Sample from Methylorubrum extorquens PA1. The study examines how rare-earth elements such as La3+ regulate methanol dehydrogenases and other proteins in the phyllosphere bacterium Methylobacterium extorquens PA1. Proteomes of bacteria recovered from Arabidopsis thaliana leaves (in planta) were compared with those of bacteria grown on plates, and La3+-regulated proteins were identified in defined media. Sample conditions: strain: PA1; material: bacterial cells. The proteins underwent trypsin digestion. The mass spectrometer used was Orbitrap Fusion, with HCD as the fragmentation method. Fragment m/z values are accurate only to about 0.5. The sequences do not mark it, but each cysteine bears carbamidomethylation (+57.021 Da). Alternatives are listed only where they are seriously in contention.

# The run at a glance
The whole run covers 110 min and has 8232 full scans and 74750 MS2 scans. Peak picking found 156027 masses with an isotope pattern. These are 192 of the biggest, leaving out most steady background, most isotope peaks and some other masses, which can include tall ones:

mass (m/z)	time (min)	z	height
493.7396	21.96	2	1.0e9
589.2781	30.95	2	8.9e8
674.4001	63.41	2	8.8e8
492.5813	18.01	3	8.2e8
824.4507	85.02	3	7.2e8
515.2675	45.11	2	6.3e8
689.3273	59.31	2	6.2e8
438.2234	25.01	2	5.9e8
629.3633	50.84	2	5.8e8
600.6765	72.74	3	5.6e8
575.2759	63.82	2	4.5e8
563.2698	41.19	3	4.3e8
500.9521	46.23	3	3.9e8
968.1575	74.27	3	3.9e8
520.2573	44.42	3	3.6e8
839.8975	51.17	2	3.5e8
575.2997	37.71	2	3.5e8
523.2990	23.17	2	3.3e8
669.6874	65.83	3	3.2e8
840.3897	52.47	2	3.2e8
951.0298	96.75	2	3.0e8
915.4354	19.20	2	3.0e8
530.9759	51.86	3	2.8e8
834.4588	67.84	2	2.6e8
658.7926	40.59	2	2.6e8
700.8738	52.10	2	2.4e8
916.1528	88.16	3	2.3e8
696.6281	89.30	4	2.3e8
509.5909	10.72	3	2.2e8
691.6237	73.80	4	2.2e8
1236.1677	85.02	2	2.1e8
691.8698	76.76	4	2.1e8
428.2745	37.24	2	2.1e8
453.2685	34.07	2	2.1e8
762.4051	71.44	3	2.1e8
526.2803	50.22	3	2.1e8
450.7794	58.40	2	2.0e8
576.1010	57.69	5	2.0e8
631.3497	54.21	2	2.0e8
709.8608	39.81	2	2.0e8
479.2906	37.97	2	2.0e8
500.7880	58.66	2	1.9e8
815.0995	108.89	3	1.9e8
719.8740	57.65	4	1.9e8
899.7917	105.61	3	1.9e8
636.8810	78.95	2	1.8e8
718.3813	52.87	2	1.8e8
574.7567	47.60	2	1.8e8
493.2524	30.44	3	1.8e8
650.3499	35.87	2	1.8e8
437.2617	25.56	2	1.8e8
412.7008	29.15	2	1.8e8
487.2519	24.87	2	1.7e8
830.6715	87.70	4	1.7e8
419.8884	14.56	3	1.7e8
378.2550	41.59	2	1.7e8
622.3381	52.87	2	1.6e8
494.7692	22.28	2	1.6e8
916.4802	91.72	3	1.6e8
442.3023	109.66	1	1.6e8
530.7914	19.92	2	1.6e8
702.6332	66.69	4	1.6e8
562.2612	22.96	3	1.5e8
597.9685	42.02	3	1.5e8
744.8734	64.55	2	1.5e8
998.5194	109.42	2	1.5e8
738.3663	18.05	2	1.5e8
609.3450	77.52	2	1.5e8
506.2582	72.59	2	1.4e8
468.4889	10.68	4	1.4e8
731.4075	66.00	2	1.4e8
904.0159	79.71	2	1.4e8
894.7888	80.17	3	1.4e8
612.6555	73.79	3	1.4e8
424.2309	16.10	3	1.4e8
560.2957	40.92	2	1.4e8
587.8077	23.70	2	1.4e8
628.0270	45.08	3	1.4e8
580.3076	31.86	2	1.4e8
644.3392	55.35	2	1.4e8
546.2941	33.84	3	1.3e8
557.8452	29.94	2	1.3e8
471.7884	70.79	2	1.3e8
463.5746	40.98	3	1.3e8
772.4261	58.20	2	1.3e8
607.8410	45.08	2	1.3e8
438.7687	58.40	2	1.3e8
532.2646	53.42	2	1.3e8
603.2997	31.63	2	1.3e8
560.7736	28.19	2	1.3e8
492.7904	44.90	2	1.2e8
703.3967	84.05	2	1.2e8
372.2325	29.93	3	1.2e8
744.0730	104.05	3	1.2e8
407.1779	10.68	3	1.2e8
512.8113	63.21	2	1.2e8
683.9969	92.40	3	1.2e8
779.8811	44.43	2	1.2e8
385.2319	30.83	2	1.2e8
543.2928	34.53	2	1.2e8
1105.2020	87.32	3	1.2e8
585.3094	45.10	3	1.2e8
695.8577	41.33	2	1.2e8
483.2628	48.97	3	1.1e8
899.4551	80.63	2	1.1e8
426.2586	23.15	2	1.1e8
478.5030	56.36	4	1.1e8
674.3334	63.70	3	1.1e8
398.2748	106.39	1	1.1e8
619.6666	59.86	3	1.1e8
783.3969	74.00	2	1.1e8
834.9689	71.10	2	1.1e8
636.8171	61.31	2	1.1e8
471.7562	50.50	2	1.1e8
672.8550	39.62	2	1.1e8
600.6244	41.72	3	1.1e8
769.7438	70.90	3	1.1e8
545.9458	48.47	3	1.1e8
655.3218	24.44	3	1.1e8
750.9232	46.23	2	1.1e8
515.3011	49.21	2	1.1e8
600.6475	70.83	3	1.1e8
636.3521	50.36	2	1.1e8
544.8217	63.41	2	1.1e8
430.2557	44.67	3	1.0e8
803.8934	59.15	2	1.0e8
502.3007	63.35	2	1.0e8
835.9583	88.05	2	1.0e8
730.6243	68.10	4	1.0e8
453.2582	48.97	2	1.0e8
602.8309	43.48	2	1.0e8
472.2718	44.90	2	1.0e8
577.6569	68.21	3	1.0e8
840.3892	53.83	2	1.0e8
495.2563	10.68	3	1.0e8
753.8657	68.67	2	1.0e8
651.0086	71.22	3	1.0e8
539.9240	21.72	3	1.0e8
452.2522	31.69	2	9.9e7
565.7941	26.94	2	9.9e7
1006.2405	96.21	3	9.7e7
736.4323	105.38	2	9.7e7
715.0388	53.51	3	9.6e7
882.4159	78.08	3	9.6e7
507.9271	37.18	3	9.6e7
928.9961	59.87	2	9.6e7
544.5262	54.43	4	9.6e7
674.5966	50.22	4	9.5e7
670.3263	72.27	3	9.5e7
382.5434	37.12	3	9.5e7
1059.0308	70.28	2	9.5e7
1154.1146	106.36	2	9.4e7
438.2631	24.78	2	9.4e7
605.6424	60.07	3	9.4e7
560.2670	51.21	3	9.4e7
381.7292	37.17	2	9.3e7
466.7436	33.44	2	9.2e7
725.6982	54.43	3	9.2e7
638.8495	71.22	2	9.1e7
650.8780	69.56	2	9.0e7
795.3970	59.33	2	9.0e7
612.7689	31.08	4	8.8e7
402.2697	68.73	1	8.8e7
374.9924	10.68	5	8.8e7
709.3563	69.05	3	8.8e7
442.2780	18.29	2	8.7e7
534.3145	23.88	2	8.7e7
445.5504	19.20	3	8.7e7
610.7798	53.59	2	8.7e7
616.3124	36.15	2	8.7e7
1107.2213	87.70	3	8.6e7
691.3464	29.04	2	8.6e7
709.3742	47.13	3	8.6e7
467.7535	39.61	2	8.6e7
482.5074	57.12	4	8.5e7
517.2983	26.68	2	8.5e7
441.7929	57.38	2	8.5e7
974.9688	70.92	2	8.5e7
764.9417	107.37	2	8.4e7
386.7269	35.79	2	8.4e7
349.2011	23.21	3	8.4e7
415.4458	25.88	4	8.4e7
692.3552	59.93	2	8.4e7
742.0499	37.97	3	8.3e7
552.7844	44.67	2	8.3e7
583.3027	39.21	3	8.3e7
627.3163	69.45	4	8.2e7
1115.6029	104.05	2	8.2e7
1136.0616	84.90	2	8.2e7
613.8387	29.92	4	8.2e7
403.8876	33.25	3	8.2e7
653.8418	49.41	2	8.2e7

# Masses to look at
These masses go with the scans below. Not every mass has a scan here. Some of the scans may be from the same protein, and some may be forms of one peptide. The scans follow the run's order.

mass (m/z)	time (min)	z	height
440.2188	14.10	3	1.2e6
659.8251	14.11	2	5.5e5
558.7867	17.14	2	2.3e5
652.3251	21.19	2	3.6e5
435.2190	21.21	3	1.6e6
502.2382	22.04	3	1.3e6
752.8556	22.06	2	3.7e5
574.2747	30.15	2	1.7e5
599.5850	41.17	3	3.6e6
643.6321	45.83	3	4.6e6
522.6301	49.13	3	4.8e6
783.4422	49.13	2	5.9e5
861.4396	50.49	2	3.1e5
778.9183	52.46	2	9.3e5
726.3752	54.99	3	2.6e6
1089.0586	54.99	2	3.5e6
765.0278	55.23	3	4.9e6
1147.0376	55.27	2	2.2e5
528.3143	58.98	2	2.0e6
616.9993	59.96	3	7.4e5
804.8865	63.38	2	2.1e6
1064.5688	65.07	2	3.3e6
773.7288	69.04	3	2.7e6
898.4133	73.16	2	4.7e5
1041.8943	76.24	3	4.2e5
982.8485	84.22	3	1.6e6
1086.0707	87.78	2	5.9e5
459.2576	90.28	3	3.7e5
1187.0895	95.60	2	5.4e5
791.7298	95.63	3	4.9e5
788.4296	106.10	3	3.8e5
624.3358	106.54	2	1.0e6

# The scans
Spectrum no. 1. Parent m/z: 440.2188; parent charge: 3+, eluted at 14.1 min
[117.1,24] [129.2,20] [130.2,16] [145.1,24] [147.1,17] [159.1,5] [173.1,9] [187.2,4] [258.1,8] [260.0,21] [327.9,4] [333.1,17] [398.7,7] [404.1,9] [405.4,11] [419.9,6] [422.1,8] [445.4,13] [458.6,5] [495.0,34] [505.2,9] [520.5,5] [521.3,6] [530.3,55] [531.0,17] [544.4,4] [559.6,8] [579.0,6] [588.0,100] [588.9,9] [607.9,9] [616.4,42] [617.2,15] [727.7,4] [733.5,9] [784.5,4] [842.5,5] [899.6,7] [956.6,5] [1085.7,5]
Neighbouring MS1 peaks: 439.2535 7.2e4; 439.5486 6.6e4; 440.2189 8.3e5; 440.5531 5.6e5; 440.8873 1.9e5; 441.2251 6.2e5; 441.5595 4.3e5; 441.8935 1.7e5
Candidates:
#1 SGDAVRPMTAGEK (99%)
From: MFS transporter (BK022_01550, A0A1S1P8S3, Methylorubrum extorquens)
Labelled peaks: a2+ (117.1); y1-H2O+ (129.2); b2+ (145.1); y1+ (147.1); y2-H2O+ (258.1); b3+ (260.0); y3+ (333.1); b8-H2O++ (398.7); y4+ (404.1); y8++ (445.4); y9++ (495.0); y5+ (505.2); y10-H2O++ (521.3); y10++ (530.3); y11-H2O++ (579.0); y11++ (588.0); y12++ (616.4); y7+ (733.5)

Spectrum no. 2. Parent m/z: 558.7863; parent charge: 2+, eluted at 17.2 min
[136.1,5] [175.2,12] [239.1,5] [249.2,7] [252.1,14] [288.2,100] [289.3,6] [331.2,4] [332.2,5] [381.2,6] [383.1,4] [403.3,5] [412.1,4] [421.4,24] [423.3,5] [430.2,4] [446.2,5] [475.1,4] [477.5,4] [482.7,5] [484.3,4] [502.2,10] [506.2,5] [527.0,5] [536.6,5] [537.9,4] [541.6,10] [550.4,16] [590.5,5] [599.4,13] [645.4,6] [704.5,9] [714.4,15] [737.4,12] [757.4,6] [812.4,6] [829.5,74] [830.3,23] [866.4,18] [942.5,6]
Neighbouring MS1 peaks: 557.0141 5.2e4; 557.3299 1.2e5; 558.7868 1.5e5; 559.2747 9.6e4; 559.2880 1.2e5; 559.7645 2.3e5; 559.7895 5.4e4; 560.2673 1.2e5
Candidates:
#1 RVVEDDDLR (99%)
From: Glycosyl transferase group 1 (Mchl_2912, B7KQI7, Methylorubrum extorquens)
Labelled peaks: y1+ (175.2); b2-NH3+ (239.1); y2+ (288.2); y3+ (403.3); b4+ (484.3); b5+ (599.4); b6+ (714.4); b7-NH3+ (812.4); b7+ (829.5); b7+ iso1 (830.3)

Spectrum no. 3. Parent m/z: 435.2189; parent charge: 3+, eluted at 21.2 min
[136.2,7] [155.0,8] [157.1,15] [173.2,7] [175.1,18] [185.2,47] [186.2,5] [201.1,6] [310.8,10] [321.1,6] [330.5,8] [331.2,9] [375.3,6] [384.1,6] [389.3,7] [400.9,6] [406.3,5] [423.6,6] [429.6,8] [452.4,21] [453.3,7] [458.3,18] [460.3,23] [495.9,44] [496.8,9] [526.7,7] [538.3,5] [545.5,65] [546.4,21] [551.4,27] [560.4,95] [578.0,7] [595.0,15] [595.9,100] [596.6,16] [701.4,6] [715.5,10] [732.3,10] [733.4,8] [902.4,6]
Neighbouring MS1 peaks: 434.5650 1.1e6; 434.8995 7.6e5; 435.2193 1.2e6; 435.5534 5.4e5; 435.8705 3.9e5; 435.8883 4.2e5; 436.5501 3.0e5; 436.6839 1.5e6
Candidates:
#1 LAEAGLEECRR (99%)
From: Glycosyl transferase group 1 (Mchl_2912, B7KQI7, Methylorubrum extorquens)
Labelled peaks: a2+ or y1-H2O+ (157.1); y1+ (175.1); b2+ (185.2); y4++ (310.8); y2+ (331.2); y5++ (375.3); p-H2O+++ (429.6); y7++ (460.3); y8++ (495.9); y9-H2O++ (551.4); y9++ (560.4); y10++ (595.9); y5-NH3+ (732.3); y7-NH3+ (902.4)

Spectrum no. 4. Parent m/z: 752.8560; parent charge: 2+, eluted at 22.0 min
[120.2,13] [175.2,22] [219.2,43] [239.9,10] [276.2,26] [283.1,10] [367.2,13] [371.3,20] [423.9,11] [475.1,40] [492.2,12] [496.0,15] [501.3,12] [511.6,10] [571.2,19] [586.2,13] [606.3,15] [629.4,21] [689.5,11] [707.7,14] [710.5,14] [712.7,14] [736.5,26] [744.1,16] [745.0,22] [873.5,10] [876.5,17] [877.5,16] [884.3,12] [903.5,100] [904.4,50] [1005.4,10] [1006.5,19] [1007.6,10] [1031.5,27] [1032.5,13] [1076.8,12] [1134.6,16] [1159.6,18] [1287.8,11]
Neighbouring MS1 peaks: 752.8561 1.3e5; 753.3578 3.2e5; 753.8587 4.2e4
Candidates:
#1 FQAEREDEEPVR (99%)
From: Glycosyl transferase group 1 (Mchl_2912, B7KQI7, Methylorubrum extorquens)
Labelled peaks: y1+ (175.2); b2+ (276.2); y3+ (371.3); y10-H2O++ (606.3); y5+ (629.4); p-H2O++ (744.1); y7+ (873.5); b7+ (876.5); b8+ (1005.4); b9+ (1134.6)

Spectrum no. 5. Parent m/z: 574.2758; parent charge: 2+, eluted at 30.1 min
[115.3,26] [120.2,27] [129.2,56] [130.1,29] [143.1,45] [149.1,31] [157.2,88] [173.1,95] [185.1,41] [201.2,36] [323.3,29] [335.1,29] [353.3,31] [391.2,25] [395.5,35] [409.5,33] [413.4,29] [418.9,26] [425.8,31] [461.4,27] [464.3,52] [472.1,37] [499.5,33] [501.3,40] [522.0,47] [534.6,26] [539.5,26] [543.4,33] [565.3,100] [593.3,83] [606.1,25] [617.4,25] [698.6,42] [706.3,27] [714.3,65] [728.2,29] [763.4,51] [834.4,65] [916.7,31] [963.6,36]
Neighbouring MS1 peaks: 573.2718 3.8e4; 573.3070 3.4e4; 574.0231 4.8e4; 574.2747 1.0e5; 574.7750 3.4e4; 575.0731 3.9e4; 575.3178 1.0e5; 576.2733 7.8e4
Candidates:
#1 LAEAGLEECR (99%)
From: Glycosyl transferase group 1 (Mchl_2912, B7KQI7, Methylorubrum extorquens)
Labelled peaks: a2+ or y1-H2O+ (157.2); b2+ (185.1); y2+ (335.1); y3+ (464.3); p-H2O++ (565.3); y4+ (593.3); y5+ (706.3); y6+ (763.4); y7+ (834.4); y8+ (963.6)

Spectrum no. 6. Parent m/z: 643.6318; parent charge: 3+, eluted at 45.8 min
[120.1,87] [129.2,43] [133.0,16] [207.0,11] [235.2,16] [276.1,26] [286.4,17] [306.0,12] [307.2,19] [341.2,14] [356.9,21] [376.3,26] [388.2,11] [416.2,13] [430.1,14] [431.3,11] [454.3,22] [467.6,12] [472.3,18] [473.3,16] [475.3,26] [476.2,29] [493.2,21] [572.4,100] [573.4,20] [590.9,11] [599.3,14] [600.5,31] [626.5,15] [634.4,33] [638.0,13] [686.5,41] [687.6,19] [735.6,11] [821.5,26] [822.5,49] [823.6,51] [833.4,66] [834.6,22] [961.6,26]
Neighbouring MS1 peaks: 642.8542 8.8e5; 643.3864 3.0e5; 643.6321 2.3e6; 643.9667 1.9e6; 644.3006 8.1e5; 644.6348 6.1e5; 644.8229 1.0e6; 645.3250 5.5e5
Candidates:
#1 TNKDDCSFQFNPVGTAK (99%)
From: MFS transporter (BK022_01550, A0A1S1P8S3, Methylorubrum extorquens)
Labelled peaks: imm(F) (120.1); y1-H2O+ (129.2); y4+ (376.3); y9-H2O++ (472.3); y5+ (475.3); y6+ (572.4); y6+ iso1 (573.4); p-H2O+++ (638.0); y7+ (686.5); y7+ iso1 (687.6); b7+ (821.5); y8+ (833.4); y8+ iso1 (834.6); y9+ (961.6)

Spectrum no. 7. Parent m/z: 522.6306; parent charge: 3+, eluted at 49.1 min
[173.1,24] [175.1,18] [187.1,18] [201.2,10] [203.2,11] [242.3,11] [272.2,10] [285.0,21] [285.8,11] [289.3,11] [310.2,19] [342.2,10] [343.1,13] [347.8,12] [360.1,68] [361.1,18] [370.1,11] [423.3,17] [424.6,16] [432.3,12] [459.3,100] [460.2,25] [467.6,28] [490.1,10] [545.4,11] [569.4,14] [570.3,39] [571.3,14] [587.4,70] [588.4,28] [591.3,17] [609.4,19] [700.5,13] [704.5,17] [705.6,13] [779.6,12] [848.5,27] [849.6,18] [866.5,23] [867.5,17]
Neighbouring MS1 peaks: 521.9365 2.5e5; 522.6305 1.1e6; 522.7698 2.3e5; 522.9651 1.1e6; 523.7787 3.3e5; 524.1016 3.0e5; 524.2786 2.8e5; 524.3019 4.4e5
Candidates:
#1 TAHLVSIGSLQVANR (99%)
From: Putative peptidase (KEC54_08320, A0A1P8QWQ3, Methylorubrum extorquens)
Labelled peaks: b2+ (173.1); y1+ (175.1); y2-NH3+ (272.2); y2+ (289.3); b3+ (310.2); y3+ (360.1); y3+ iso1 (361.1); b4+ (423.3); y4+ (459.3); y4+ iso1 (460.2); b11-H2O++ (545.4); y5-NH3+ (570.3); y5-NH3+ iso1 (571.3); y5+ (587.4); y5+ iso1 (588.4); b6-H2O+ (591.3); b6+ (609.4); y6+ (700.5); b8+ (779.6); b9-H2O+ (848.5); b9-H2O+ iso1 (849.6); b9+ (866.5)

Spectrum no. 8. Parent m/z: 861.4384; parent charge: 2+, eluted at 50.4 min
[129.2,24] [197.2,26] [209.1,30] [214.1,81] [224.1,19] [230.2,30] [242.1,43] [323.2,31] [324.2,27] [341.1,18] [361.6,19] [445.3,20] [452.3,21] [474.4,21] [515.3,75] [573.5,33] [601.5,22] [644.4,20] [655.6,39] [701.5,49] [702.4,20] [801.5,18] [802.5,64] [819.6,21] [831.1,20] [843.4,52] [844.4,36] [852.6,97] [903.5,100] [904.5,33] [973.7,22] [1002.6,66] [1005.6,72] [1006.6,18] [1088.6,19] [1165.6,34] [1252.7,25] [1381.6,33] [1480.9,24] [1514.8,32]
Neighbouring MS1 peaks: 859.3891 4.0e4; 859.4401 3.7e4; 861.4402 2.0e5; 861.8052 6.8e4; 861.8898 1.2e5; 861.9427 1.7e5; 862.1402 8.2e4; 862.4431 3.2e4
Candidates:
#1 QIVESYVTTGEPVGSR (99%)
From: Heat-inducible transcription repressor HrcA (hrcA, A0A2N9AZ79, Methylorubrum extorquens)
Labelled peaks: a2+ (214.1); b2-H2O+ (224.1); b2+ (242.1); b3-H2O+ (323.2); b3+ (341.1); b4-H2O+ (452.3); y5+ (515.3); y6+ (644.4); y7+ (701.5); b7-H2O+ (801.5); y8+ (802.5); b7+ (819.6); p-H2O++ (852.6); y9+ (903.5); y9+ iso1 (904.5); y10+ (1002.6); y11+ (1165.6); y12+ (1252.7); y13+ (1381.6); y14+ (1480.9)

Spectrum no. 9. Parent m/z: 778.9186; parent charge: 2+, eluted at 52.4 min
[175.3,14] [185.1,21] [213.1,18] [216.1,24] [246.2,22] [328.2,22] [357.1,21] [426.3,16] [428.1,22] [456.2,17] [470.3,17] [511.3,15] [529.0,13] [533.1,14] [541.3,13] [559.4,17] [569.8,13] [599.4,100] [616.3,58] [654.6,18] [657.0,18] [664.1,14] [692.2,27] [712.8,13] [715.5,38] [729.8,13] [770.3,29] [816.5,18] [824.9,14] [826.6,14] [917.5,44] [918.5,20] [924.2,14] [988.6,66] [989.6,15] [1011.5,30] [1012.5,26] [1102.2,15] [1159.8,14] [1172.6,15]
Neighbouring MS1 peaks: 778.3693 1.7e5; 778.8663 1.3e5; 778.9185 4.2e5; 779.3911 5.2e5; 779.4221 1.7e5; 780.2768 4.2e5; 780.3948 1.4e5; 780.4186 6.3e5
Candidates:
#1 LVDAGLATTVGPSEAR (99%)
From: Heat-inducible transcription repressor HrcA (hrcA, A0A2N9AZ79, Methylorubrum extorquens)
Labelled peaks: y1+ (175.3); a2+ (185.1); b2+ (213.1); y2+ (246.2); b3+ (328.2); b5+ (456.2); a6+ or y5-H2O+ (541.3); y5+ (559.4); y6+ (616.3); y7+ (715.5); p-H2O++ (770.3); y8+ (816.5); y9+ (917.5); y9+ iso1 (918.5); y10+ (988.6); y10+ iso1 (989.6)

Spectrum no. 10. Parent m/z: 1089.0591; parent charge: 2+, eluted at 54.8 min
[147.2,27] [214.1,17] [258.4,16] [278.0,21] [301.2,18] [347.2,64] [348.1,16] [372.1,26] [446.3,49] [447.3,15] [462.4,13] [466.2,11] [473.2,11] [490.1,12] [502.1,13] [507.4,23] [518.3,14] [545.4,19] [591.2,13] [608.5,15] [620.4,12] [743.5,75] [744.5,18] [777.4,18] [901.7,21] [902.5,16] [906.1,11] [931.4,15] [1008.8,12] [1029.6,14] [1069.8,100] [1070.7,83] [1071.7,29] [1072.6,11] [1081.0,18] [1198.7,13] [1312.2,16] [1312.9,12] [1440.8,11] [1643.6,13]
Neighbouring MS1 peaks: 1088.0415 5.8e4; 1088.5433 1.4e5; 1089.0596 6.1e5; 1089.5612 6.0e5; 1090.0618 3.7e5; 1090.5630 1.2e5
Candidates:
#1 SAVNYTTENQPAGTPTVVSIK (99%)
From: MFS transporter (BK022_01550, A0A1S1P8S3, Methylorubrum extorquens)
Labelled peaks: y1+ (147.2); b3+ (258.4); y3+ (347.2); b4+ (372.1); y4+ (446.3); y4+ iso1 (447.3); a5+ (507.4); b5-NH3+ (518.3); y5+ (545.4); a6+ (608.5); y7+ (743.5); y7+ iso1 (744.5); y9+ (901.7); y11+ (1069.8); y11+ iso1 (1070.7); y14+ (1440.8)

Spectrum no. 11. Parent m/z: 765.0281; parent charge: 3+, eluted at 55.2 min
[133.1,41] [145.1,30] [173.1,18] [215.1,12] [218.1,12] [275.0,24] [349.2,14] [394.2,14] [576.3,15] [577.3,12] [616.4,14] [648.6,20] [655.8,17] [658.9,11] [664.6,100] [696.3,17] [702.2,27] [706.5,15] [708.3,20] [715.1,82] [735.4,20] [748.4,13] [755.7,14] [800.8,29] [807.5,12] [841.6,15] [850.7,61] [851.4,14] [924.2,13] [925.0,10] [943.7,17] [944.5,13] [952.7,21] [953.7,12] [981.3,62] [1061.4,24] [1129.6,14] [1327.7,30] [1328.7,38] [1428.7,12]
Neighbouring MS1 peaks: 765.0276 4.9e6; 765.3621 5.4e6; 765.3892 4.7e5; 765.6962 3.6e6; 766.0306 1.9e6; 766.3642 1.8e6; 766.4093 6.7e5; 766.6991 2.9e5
Candidates:
#1 TACGGFTAVTPTGEHASWISSR (99%)
From: Putative peptidase (KEC54_08320, A0A1P8QWQ3, Methylorubrum extorquens)
Labelled peaks: a2+ (145.1); b2+ (173.1); y3+ (349.2); b6-H2O+ (576.3); y5+ or y19-H2O+++ (648.6); y12++ (664.6); y13++ (715.1); y6+ (735.4); b8-H2O+ (748.4); y14-H2O++ (755.7); y16-H2O++ (841.6); y16++ (850.7); y17++ (924.2); y8+ or y18-H2O++ (943.7); y18++ (952.7); y19++ (981.3); y20++ (1061.4); y10+ (1129.6); y12+ (1327.7); y13+ (1428.7)

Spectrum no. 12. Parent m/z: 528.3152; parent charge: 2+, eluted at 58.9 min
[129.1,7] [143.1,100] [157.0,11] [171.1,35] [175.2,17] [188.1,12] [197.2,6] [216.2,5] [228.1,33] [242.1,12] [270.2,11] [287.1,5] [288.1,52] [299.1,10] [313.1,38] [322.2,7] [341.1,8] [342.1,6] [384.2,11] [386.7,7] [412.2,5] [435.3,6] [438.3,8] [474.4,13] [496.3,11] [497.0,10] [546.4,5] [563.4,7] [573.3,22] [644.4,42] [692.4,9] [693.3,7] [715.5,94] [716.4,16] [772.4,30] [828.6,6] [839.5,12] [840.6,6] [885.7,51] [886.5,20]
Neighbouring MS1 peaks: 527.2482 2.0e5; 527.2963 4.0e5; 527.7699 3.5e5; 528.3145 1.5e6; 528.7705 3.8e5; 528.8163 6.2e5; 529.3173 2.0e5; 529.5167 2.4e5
Candidates:
#1 AVGIAAVADLR (99%)
From: N-(5'-phosphoribosyl)anthranilate isomerase (trpF, B7L1H5, Methylorubrum extorquens)
Labelled peaks: a2+ (143.1); y1-H2O+ (157.0); b2+ (171.1); y1+ (175.2); b3+ (228.1); y2-H2O+ (270.2); y5++ (287.1); y2+ (288.1); a4+ (313.1); b4+ (341.1); a5+ (384.2); b5+ (412.2); y4+ (474.4); y5+ (573.3); y6+ (644.4); y7+ (715.5); y7+ iso1 (716.4); y8+ (828.6); y9+ (885.7); y9+ iso1 (886.5)

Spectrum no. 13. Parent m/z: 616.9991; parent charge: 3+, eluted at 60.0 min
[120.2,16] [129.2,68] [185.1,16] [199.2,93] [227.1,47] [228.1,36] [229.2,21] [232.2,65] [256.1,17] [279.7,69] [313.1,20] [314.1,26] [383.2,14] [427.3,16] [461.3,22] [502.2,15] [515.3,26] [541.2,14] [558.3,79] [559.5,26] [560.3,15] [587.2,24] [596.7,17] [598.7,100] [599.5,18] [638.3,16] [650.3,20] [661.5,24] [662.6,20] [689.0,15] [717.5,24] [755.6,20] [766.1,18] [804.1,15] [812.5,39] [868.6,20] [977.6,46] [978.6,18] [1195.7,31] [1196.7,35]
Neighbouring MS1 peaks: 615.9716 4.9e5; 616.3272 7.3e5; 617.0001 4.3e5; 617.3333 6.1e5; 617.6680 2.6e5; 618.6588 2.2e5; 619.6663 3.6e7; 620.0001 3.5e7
Candidates:
#1 LLLDAKPPSGADLPGGN[Deamidated]GR (90%)
From: N-(5'-phosphoribosyl)anthranilate isomerase (trpF, B7L1H5, Methylorubrum extorquens)
Labelled peaks: a2+ (199.2); b2+ (227.1); y2+ (232.2); y6++ (279.7); y5+ (461.3); y6+ (558.3); y6+ iso1 (559.5); y13++ (598.7); y15-H2O++ (689.0); y16++ (755.6); y18++ (868.6); y13+ (1195.7)

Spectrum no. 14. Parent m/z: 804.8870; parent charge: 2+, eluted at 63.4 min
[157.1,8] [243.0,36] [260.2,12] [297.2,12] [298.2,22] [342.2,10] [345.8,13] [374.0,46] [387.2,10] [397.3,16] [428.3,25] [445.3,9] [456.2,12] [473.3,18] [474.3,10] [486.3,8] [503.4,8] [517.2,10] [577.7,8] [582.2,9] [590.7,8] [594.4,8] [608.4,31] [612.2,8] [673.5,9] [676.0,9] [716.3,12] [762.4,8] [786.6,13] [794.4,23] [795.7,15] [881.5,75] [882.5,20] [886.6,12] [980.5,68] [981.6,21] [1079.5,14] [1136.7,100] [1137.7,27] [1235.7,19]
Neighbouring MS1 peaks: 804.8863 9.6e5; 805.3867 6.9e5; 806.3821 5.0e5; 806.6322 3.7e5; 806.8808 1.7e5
Candidates:
#1 GGQMVGVVSWSSGAMR (99%)
From: Putative peptidase (KEC54_08320, A0A1P8QWQ3, Methylorubrum extorquens)
Labelled peaks: y1-H2O+ (157.1); b3+ (243.0); b4+ (374.0); a5+ (445.3); b5-NH3+ (456.2); b5+ (473.3); y5-H2O+ (503.4); y6+ (608.4); b7-NH3+ (612.2); y7+ (794.4); y8+ (881.5); y8+ iso1 (882.5); y9+ (980.5); y9+ iso1 (981.6); y10+ (1079.5); y11+ (1136.7); y11+ iso1 (1137.7); y12+ (1235.7)

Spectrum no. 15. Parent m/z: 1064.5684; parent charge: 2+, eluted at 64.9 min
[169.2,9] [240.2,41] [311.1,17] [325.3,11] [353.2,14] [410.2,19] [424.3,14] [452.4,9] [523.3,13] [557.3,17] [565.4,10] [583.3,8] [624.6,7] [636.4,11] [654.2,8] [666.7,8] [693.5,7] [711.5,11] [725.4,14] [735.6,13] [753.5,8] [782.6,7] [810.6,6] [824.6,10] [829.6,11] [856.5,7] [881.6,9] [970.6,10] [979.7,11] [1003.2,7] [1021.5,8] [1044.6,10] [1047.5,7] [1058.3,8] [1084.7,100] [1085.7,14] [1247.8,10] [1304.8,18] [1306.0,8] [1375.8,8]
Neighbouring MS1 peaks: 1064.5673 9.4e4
Candidates:
#1 AVPAALTEAGYPSASANPTVIK (90%)
From: MFS transporter (BK022_01550, A0A1S1P8S3, Methylorubrum extorquens)
Labelled peaks: a3+ (240.2); b5+ (410.2); y5+ (557.3); a8+ or y7-NH3+ (725.4); b8-H2O+ (735.6); b8+ (753.5); b9+ (824.6); y8+ (829.6); b10+ (881.6); y10-NH3+ or y20-H2O++ (970.6); y20++ (979.7); b11+ (1044.6); y11+ (1084.7); y11+ iso1 (1085.7); y12+ (1247.8); y13+ (1304.8); y14+ (1375.8)

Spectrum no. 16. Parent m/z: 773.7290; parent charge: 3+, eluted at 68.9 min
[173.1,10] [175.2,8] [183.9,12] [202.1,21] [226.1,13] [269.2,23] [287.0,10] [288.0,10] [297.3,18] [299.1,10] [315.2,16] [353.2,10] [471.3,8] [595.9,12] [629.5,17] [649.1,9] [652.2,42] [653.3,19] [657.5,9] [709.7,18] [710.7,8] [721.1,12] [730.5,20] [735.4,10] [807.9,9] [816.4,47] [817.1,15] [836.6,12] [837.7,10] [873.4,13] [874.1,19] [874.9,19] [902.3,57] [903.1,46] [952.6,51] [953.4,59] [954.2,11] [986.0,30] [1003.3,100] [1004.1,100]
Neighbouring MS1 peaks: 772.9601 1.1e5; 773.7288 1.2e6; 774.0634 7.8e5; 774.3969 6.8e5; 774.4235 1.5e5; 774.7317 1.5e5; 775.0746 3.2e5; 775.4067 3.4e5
Candidates:
#1 GGSITTGDNVDIAGFGVLAENRR (90%)
From: Putative peptidase (KEC54_08320, A0A1P8QWQ3, Methylorubrum extorquens)
Labelled peaks: y1+ (175.2); b3+ (202.1); b4-H2O+ (297.3); b4+ (315.2); y12++ (652.2); y13++ (709.7); y15++ (816.4); y16++ or b19++ (873.4); y17++ or b10+ (902.3); y18++ (952.6); b21-H2O++ (986.0); y19++ (1003.3)

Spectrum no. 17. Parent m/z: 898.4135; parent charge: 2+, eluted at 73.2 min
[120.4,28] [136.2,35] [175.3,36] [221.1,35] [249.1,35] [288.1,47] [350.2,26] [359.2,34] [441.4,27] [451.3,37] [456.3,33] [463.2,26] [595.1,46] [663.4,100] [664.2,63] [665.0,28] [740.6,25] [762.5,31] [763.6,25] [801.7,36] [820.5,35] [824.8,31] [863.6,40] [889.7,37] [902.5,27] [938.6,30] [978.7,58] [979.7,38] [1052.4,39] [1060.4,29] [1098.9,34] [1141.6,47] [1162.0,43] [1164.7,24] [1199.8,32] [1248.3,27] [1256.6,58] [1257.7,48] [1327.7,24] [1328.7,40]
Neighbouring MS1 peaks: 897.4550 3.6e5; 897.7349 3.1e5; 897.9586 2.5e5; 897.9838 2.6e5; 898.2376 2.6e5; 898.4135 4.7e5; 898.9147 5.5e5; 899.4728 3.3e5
Candidates:
#1 FTGYADYDTVPDLYR (99%)
From: Glycosyl transferase group 1 (Mchl_2912, B7KQI7, Methylorubrum extorquens)
Labelled peaks: imm(Y) (136.2); y1+ (175.3); a2+ (221.1); b2+ (249.1); b3-H2O+ (288.1); a4+ (441.4); y3+ (451.3); y5+ (663.4); y6+ (762.5); y14++ (824.8); y7+ (863.6); p-H2O++ (889.7); y8+ (978.7); y8+ iso1 (979.7); y9+ (1141.6); y10+ (1256.6); y10+ iso1 (1257.7); y11+ (1327.7)

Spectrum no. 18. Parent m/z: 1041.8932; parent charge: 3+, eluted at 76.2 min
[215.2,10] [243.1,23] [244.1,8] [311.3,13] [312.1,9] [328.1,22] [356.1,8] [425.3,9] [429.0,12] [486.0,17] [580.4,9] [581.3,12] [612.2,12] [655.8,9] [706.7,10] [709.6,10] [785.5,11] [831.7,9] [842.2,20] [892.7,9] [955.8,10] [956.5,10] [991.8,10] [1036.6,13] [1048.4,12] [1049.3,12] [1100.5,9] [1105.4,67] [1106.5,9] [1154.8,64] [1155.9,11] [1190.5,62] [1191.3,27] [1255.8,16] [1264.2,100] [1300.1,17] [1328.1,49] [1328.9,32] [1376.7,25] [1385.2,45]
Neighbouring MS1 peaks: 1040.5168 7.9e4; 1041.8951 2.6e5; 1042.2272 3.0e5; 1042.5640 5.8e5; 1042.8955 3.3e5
Candidates:
#1 GGGALNGAFAVNNAGAVIGTTSPGVIVVSGPSRR (90%)
From: Porin (BK022_18035, A0A1S1P3A5, Methylorubrum extorquens)
Labelled peaks: a4+ (215.2); b4+ (243.1); b5+ (356.1); y9++ (486.0); b8-H2O+ (580.4); b8-NH3+ (581.3); y14++ (706.7); y16++ (785.5); y17++ (842.2); y20++ (955.8); y22++ (1048.4); y23++ (1105.4); y24++ (1154.8); y25++ (1190.5); y28++ (1328.1); y29++ (1385.2)

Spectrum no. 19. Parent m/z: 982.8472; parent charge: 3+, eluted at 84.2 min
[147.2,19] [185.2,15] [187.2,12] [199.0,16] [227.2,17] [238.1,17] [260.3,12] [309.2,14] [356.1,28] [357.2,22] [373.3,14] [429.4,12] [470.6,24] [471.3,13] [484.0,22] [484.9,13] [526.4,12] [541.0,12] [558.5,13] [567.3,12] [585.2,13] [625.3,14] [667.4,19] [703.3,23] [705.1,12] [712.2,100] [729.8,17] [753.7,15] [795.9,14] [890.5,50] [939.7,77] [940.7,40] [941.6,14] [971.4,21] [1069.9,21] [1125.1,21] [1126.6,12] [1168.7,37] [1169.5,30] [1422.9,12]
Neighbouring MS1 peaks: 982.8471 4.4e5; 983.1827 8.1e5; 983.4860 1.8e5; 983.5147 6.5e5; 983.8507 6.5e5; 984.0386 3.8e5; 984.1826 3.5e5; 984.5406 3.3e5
Candidates:
#1 AVAVSMHPEFVPGTTPEEQPGIDLALIK (90%)
From: Putative peptidase (KEC54_08320, A0A1P8QWQ3, Methylorubrum extorquens)
Labelled peaks: y1+ (147.2); y3++ (187.2); y2+ (260.3); y3+ (373.3); y9++ (470.6); b11++ (585.2); b14++ or y13++ (712.2); y17++ (890.5); y9+ (939.7); y21++ (1126.6); b11+ (1168.7); b11+ iso1 (1169.5); y13+ (1422.9)

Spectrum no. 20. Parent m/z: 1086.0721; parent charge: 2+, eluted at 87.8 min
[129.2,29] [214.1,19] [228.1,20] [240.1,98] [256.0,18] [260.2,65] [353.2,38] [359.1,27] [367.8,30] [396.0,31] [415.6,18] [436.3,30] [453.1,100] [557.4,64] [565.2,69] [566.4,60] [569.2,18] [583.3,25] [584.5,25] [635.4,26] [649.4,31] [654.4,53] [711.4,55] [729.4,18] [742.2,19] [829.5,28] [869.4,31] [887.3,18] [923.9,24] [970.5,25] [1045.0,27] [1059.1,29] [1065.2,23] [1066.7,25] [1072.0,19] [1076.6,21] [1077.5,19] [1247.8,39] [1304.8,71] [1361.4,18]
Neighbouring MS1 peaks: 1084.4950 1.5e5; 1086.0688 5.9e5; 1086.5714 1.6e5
Candidates:
#1 [Carbamyl]-AVPAALTEAGYPSASANPTVIK (35%)
From: MFS transporter (BK022_01550, A0A1S1P8S3, Methylorubrum extorquens), if the peptide is right
Labelled peaks: y1-H2O+ (129.2); b2+ (214.1); y2+ (260.2); y3+ (359.1); b5+ (453.1); y5+ (557.4); b7-H2O+ (649.4); y6-NH3+ (654.4); y7+ (742.2); y8+ (829.5); y10-NH3+ or y20-H2O++ (970.5); y11-H2O+ (1066.7); y12+ (1247.8); y13+ (1304.8)

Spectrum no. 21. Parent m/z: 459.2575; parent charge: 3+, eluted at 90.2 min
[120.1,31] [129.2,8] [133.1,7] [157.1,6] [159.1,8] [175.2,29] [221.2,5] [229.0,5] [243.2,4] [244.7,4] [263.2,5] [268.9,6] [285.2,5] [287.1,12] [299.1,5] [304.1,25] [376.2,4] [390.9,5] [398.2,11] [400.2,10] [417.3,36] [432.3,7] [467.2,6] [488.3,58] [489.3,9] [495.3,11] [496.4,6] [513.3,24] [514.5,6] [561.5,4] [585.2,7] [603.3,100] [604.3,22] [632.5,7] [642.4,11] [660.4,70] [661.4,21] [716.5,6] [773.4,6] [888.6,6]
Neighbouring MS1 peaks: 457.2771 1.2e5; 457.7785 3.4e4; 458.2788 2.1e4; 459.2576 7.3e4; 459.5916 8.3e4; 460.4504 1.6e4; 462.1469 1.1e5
Candidates:
#1 KGVLDFLDALER (99%)
From: Glycosyl transferase group 1 (Mchl_2912, B7KQI7, Methylorubrum extorquens)
Labelled peaks: imm(F) (120.1); y1-H2O+ (157.1); y1+ (175.2); y4++ (244.7); b3+ (285.2); y2-NH3+ (287.1); y2+ (304.1); b4+ (398.2); y3-NH3+ (400.2); y3+ (417.3); y7++ (432.3); y4+ (488.3); y4+ iso1 (489.3); b5-H2O+ (495.3); b5+ (513.3); b5+ iso1 (514.5); y5+ (603.3); y5+ iso1 (604.3); b6-H2O+ (642.4); b6+ (660.4); b6+ iso1 (661.4); y6+ (716.5); b7+ (773.4); b8+ (888.6)

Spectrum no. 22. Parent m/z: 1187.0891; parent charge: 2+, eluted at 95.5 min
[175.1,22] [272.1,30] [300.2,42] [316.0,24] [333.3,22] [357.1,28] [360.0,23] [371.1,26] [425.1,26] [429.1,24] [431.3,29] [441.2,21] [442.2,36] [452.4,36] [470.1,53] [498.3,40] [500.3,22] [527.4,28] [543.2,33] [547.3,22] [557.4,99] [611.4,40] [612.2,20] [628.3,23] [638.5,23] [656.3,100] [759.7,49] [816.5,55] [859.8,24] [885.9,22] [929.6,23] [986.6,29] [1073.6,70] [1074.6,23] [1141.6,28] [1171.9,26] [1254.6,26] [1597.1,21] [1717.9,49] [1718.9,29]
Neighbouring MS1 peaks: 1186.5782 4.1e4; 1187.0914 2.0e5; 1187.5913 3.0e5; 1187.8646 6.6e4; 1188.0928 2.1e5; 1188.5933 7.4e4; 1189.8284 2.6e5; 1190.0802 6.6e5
Candidates:
#1 LWEAGVPFDATISGIGPDVDSAR (99%)
From: Glycosyl transferase group 1 (Mchl_2912, B7KQI7, Methylorubrum extorquens)
Labelled peaks: y1+ (175.1); a2+ (272.1); b2+ (300.2); y3+ (333.3); b3+ (429.1); y4-NH3+ (431.3); b4+ (500.3); y5+ (547.3); b5+ (557.4); a6+ (628.3); b6-H2O+ (638.5); b6+ (656.3); y8+ (816.5); y17++ (859.8); y9+ (929.6); y10+ (986.6); y11+ (1073.6); y11+ iso1 (1074.6); y17+ (1717.9); y17+ iso1 (1718.9)

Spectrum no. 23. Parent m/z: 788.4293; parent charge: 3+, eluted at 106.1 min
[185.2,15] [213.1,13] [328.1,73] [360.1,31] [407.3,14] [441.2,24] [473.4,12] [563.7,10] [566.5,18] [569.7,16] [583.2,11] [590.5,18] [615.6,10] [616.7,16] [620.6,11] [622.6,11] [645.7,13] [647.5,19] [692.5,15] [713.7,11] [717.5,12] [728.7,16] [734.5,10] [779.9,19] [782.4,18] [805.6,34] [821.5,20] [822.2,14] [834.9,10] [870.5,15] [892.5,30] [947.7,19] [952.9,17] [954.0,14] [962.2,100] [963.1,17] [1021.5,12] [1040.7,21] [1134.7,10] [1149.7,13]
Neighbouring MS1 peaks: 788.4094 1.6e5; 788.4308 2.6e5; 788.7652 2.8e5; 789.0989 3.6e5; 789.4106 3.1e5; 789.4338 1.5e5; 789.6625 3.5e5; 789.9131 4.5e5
Candidates:
#1 LVDLPPGLPAGALQEASNFLNAR (99%)
From: Heat-inducible transcription repressor HrcA (hrcA, A0A2N9AZ79, Methylorubrum extorquens)
Labelled peaks: a2+ (185.2); b2+ (213.1); b3+ (328.1); y3+ (360.1); y4+ (473.4); b7+ (692.5); y6-NH3+ (717.5); y6+ (734.5); y15++ (779.9); b8+ (805.6); y7+ (821.5); y8+ (892.5); y19++ (962.2); y9+ (1021.5); y10+ (1149.7)

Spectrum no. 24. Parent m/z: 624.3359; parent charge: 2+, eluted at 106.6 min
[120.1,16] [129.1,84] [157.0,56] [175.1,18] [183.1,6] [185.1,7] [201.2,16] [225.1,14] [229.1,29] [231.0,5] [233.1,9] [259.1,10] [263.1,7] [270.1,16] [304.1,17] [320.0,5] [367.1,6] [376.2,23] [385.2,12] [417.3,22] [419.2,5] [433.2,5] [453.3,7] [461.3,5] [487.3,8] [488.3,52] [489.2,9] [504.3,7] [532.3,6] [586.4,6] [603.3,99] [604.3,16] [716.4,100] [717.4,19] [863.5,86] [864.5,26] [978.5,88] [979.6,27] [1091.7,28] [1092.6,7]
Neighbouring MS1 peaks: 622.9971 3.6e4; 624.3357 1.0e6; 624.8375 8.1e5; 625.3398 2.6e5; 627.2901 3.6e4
Compared with scan 21, the neutral mass is about 128.09 Da lighter. Shared peaks include scan 21's y1+, y2+, y3+, y4+, y5+ and y6+. Moved by the same mass: scan 21's b3+ to 157.0 (b2+ here), b4+ to 270.1 (b3+ here), b5+ to 385.2 (b4+ here), b6+ to 532.3 (b5+ here).
Candidates:
#1 GVLDFLDALER (99%)
From: Glycosyl transferase group 1 (Mchl_2912, B7KQI7, Methylorubrum extorquens)
Labelled peaks: imm(F) (120.1); a2+ (129.1); b2+ (157.0); y1+ (175.1); b3+ (270.1); y2+ (304.1); b4-H2O+ (367.1); b4+ (385.2); y3+ (417.3); y4+ (488.3); y4+ iso1 (489.2); a5+ (504.3); b5+ (532.3); y5-NH3+ (586.4); y5+ (603.3); y5+ iso1 (604.3); y6+ (716.4); y6+ iso1 (717.4); y7+ (863.5); y7+ iso1 (864.5); y8+ (978.5); y8+ iso1 (979.6); y9+ (1091.7); y9+ iso1 (1092.6)

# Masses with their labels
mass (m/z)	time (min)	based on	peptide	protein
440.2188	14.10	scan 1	SGDAVRPMTAGEK	MFS transporter (A0A1S1P8S3)
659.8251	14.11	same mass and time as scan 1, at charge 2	SGDAVRPMTAGEK	MFS transporter (A0A1S1P8S3)
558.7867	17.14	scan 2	RVVEDDDLR	Glycosyl transferase group 1 (B7KQI7)
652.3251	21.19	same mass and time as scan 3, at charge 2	LAEAGLEECRR	Glycosyl transferase group 1 (B7KQI7)
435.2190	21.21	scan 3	LAEAGLEECRR	Glycosyl transferase group 1 (B7KQI7)
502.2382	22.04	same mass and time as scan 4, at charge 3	FQAEREDEEPVR	Glycosyl transferase group 1 (B7KQI7)
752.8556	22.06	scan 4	FQAEREDEEPVR	Glycosyl transferase group 1 (B7KQI7)
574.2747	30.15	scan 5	LAEAGLEECR	Glycosyl transferase group 1 (B7KQI7)
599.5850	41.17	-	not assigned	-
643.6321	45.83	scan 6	TNKDDCSFQFNPVGTAK	MFS transporter (A0A1S1P8S3)
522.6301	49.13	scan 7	TAHLVSIGSLQVANR	Putative peptidase (A0A1P8QWQ3)
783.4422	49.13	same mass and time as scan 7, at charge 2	TAHLVSIGSLQVANR	Putative peptidase (A0A1P8QWQ3)
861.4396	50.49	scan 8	QIVESYVTTGEPVGSR	hrcA
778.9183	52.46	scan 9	LVDAGLATTVGPSEAR	hrcA
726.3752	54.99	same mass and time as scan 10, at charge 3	SAVNYTTENQPAGTPTVVSIK	MFS transporter (A0A1S1P8S3)
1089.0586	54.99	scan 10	SAVNYTTENQPAGTPTVVSIK	MFS transporter (A0A1S1P8S3)
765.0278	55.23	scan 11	TACGGFTAVTPTGEHASWISSR	Putative peptidase (A0A1P8QWQ3)
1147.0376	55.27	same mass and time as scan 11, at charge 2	TACGGFTAVTPTGEHASWISSR	Putative peptidase (A0A1P8QWQ3)
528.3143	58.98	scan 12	AVGIAAVADLR	trpF
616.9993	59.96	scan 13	LLLDAKPPSGADLPGGN[Deamidated]GR	trpF
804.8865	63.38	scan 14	GGQMVGVVSWSSGAMR	Putative peptidase (A0A1P8QWQ3)
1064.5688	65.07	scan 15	AVPAALTEAGYPSASANPTVIK	MFS transporter (A0A1S1P8S3)
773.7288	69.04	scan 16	GGSITTGDNVDIAGFGVLAENRR	Putative peptidase (A0A1P8QWQ3)
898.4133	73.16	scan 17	FTGYADYDTVPDLYR	Glycosyl transferase group 1 (B7KQI7)
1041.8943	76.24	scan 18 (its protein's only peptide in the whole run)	GGGALNGAFAVNNAGAVIGTTSPGVIVVSGPSRR	Porin (A0A1S1P3A5) (rests on one peptide)
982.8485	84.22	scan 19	AVAVSMHPEFVPGTTPEEQPGIDLALIK	Putative peptidase (A0A1P8QWQ3)
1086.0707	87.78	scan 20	[Carbamyl]-AVPAALTEAGYPSASANPTVIK (only a guess)	MFS transporter (A0A1S1P8S3), if the peptide is right
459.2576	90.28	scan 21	KGVLDFLDALER	Glycosyl transferase group 1 (B7KQI7)
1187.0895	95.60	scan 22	LWEAGVPFDATISGIGPDVDSAR	Glycosyl transferase group 1 (B7KQI7)
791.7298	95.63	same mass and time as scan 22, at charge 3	LWEAGVPFDATISGIGPDVDSAR	Glycosyl transferase group 1 (B7KQI7)
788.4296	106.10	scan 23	LVDLPPGLPAGALQEASNFLNAR	hrcA
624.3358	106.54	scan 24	GVLDFLDALER	Glycosyl transferase group 1 (B7KQI7)

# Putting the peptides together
- Scans 1, 6, 10 and 15: 4 peptides of MFS transporter (BK022_01550, A0A1S1P8S3, Methylorubrum extorquens). These scans cover residues 10-22, 381-397, 412-432 and 446-467 of its 578 residues. Scan 20 may belong here too.
- Scans 2, 3, 4, 5, 17, 21, 22 and 24: 8 peptides of Glycosyl transferase group 1 (Mchl_2912, B7KQI7, Methylorubrum extorquens). These scans cover residues 197-208, 219-253, 268-282, 345-353 and 356-366 of its 412 residues.
- Scans 7, 11, 14, 16 and 19: 5 peptides of Putative peptidase (KEC54_08320, A0A1P8QWQ3, Methylorubrum extorquens). These scans cover residues 91-118, 134-156, 164-178, 208-223 and 230-251 of its 282 residues.
- Scans 8, 9 and 23: 3 peptides of Heat-inducible transcription repressor HrcA (hrcA, A0A2N9AZ79, Methylorubrum extorquens). These scans cover residues 33-48, 184-206 and 237-252 of its 367 residues.
- Scans 12 and 13: 2 peptides of N-(5'-phosphoribosyl)anthranilate isomerase (trpF, B7L1H5, Methylorubrum extorquens). These scans cover residues 107-117 and 129-147 of its 215 residues.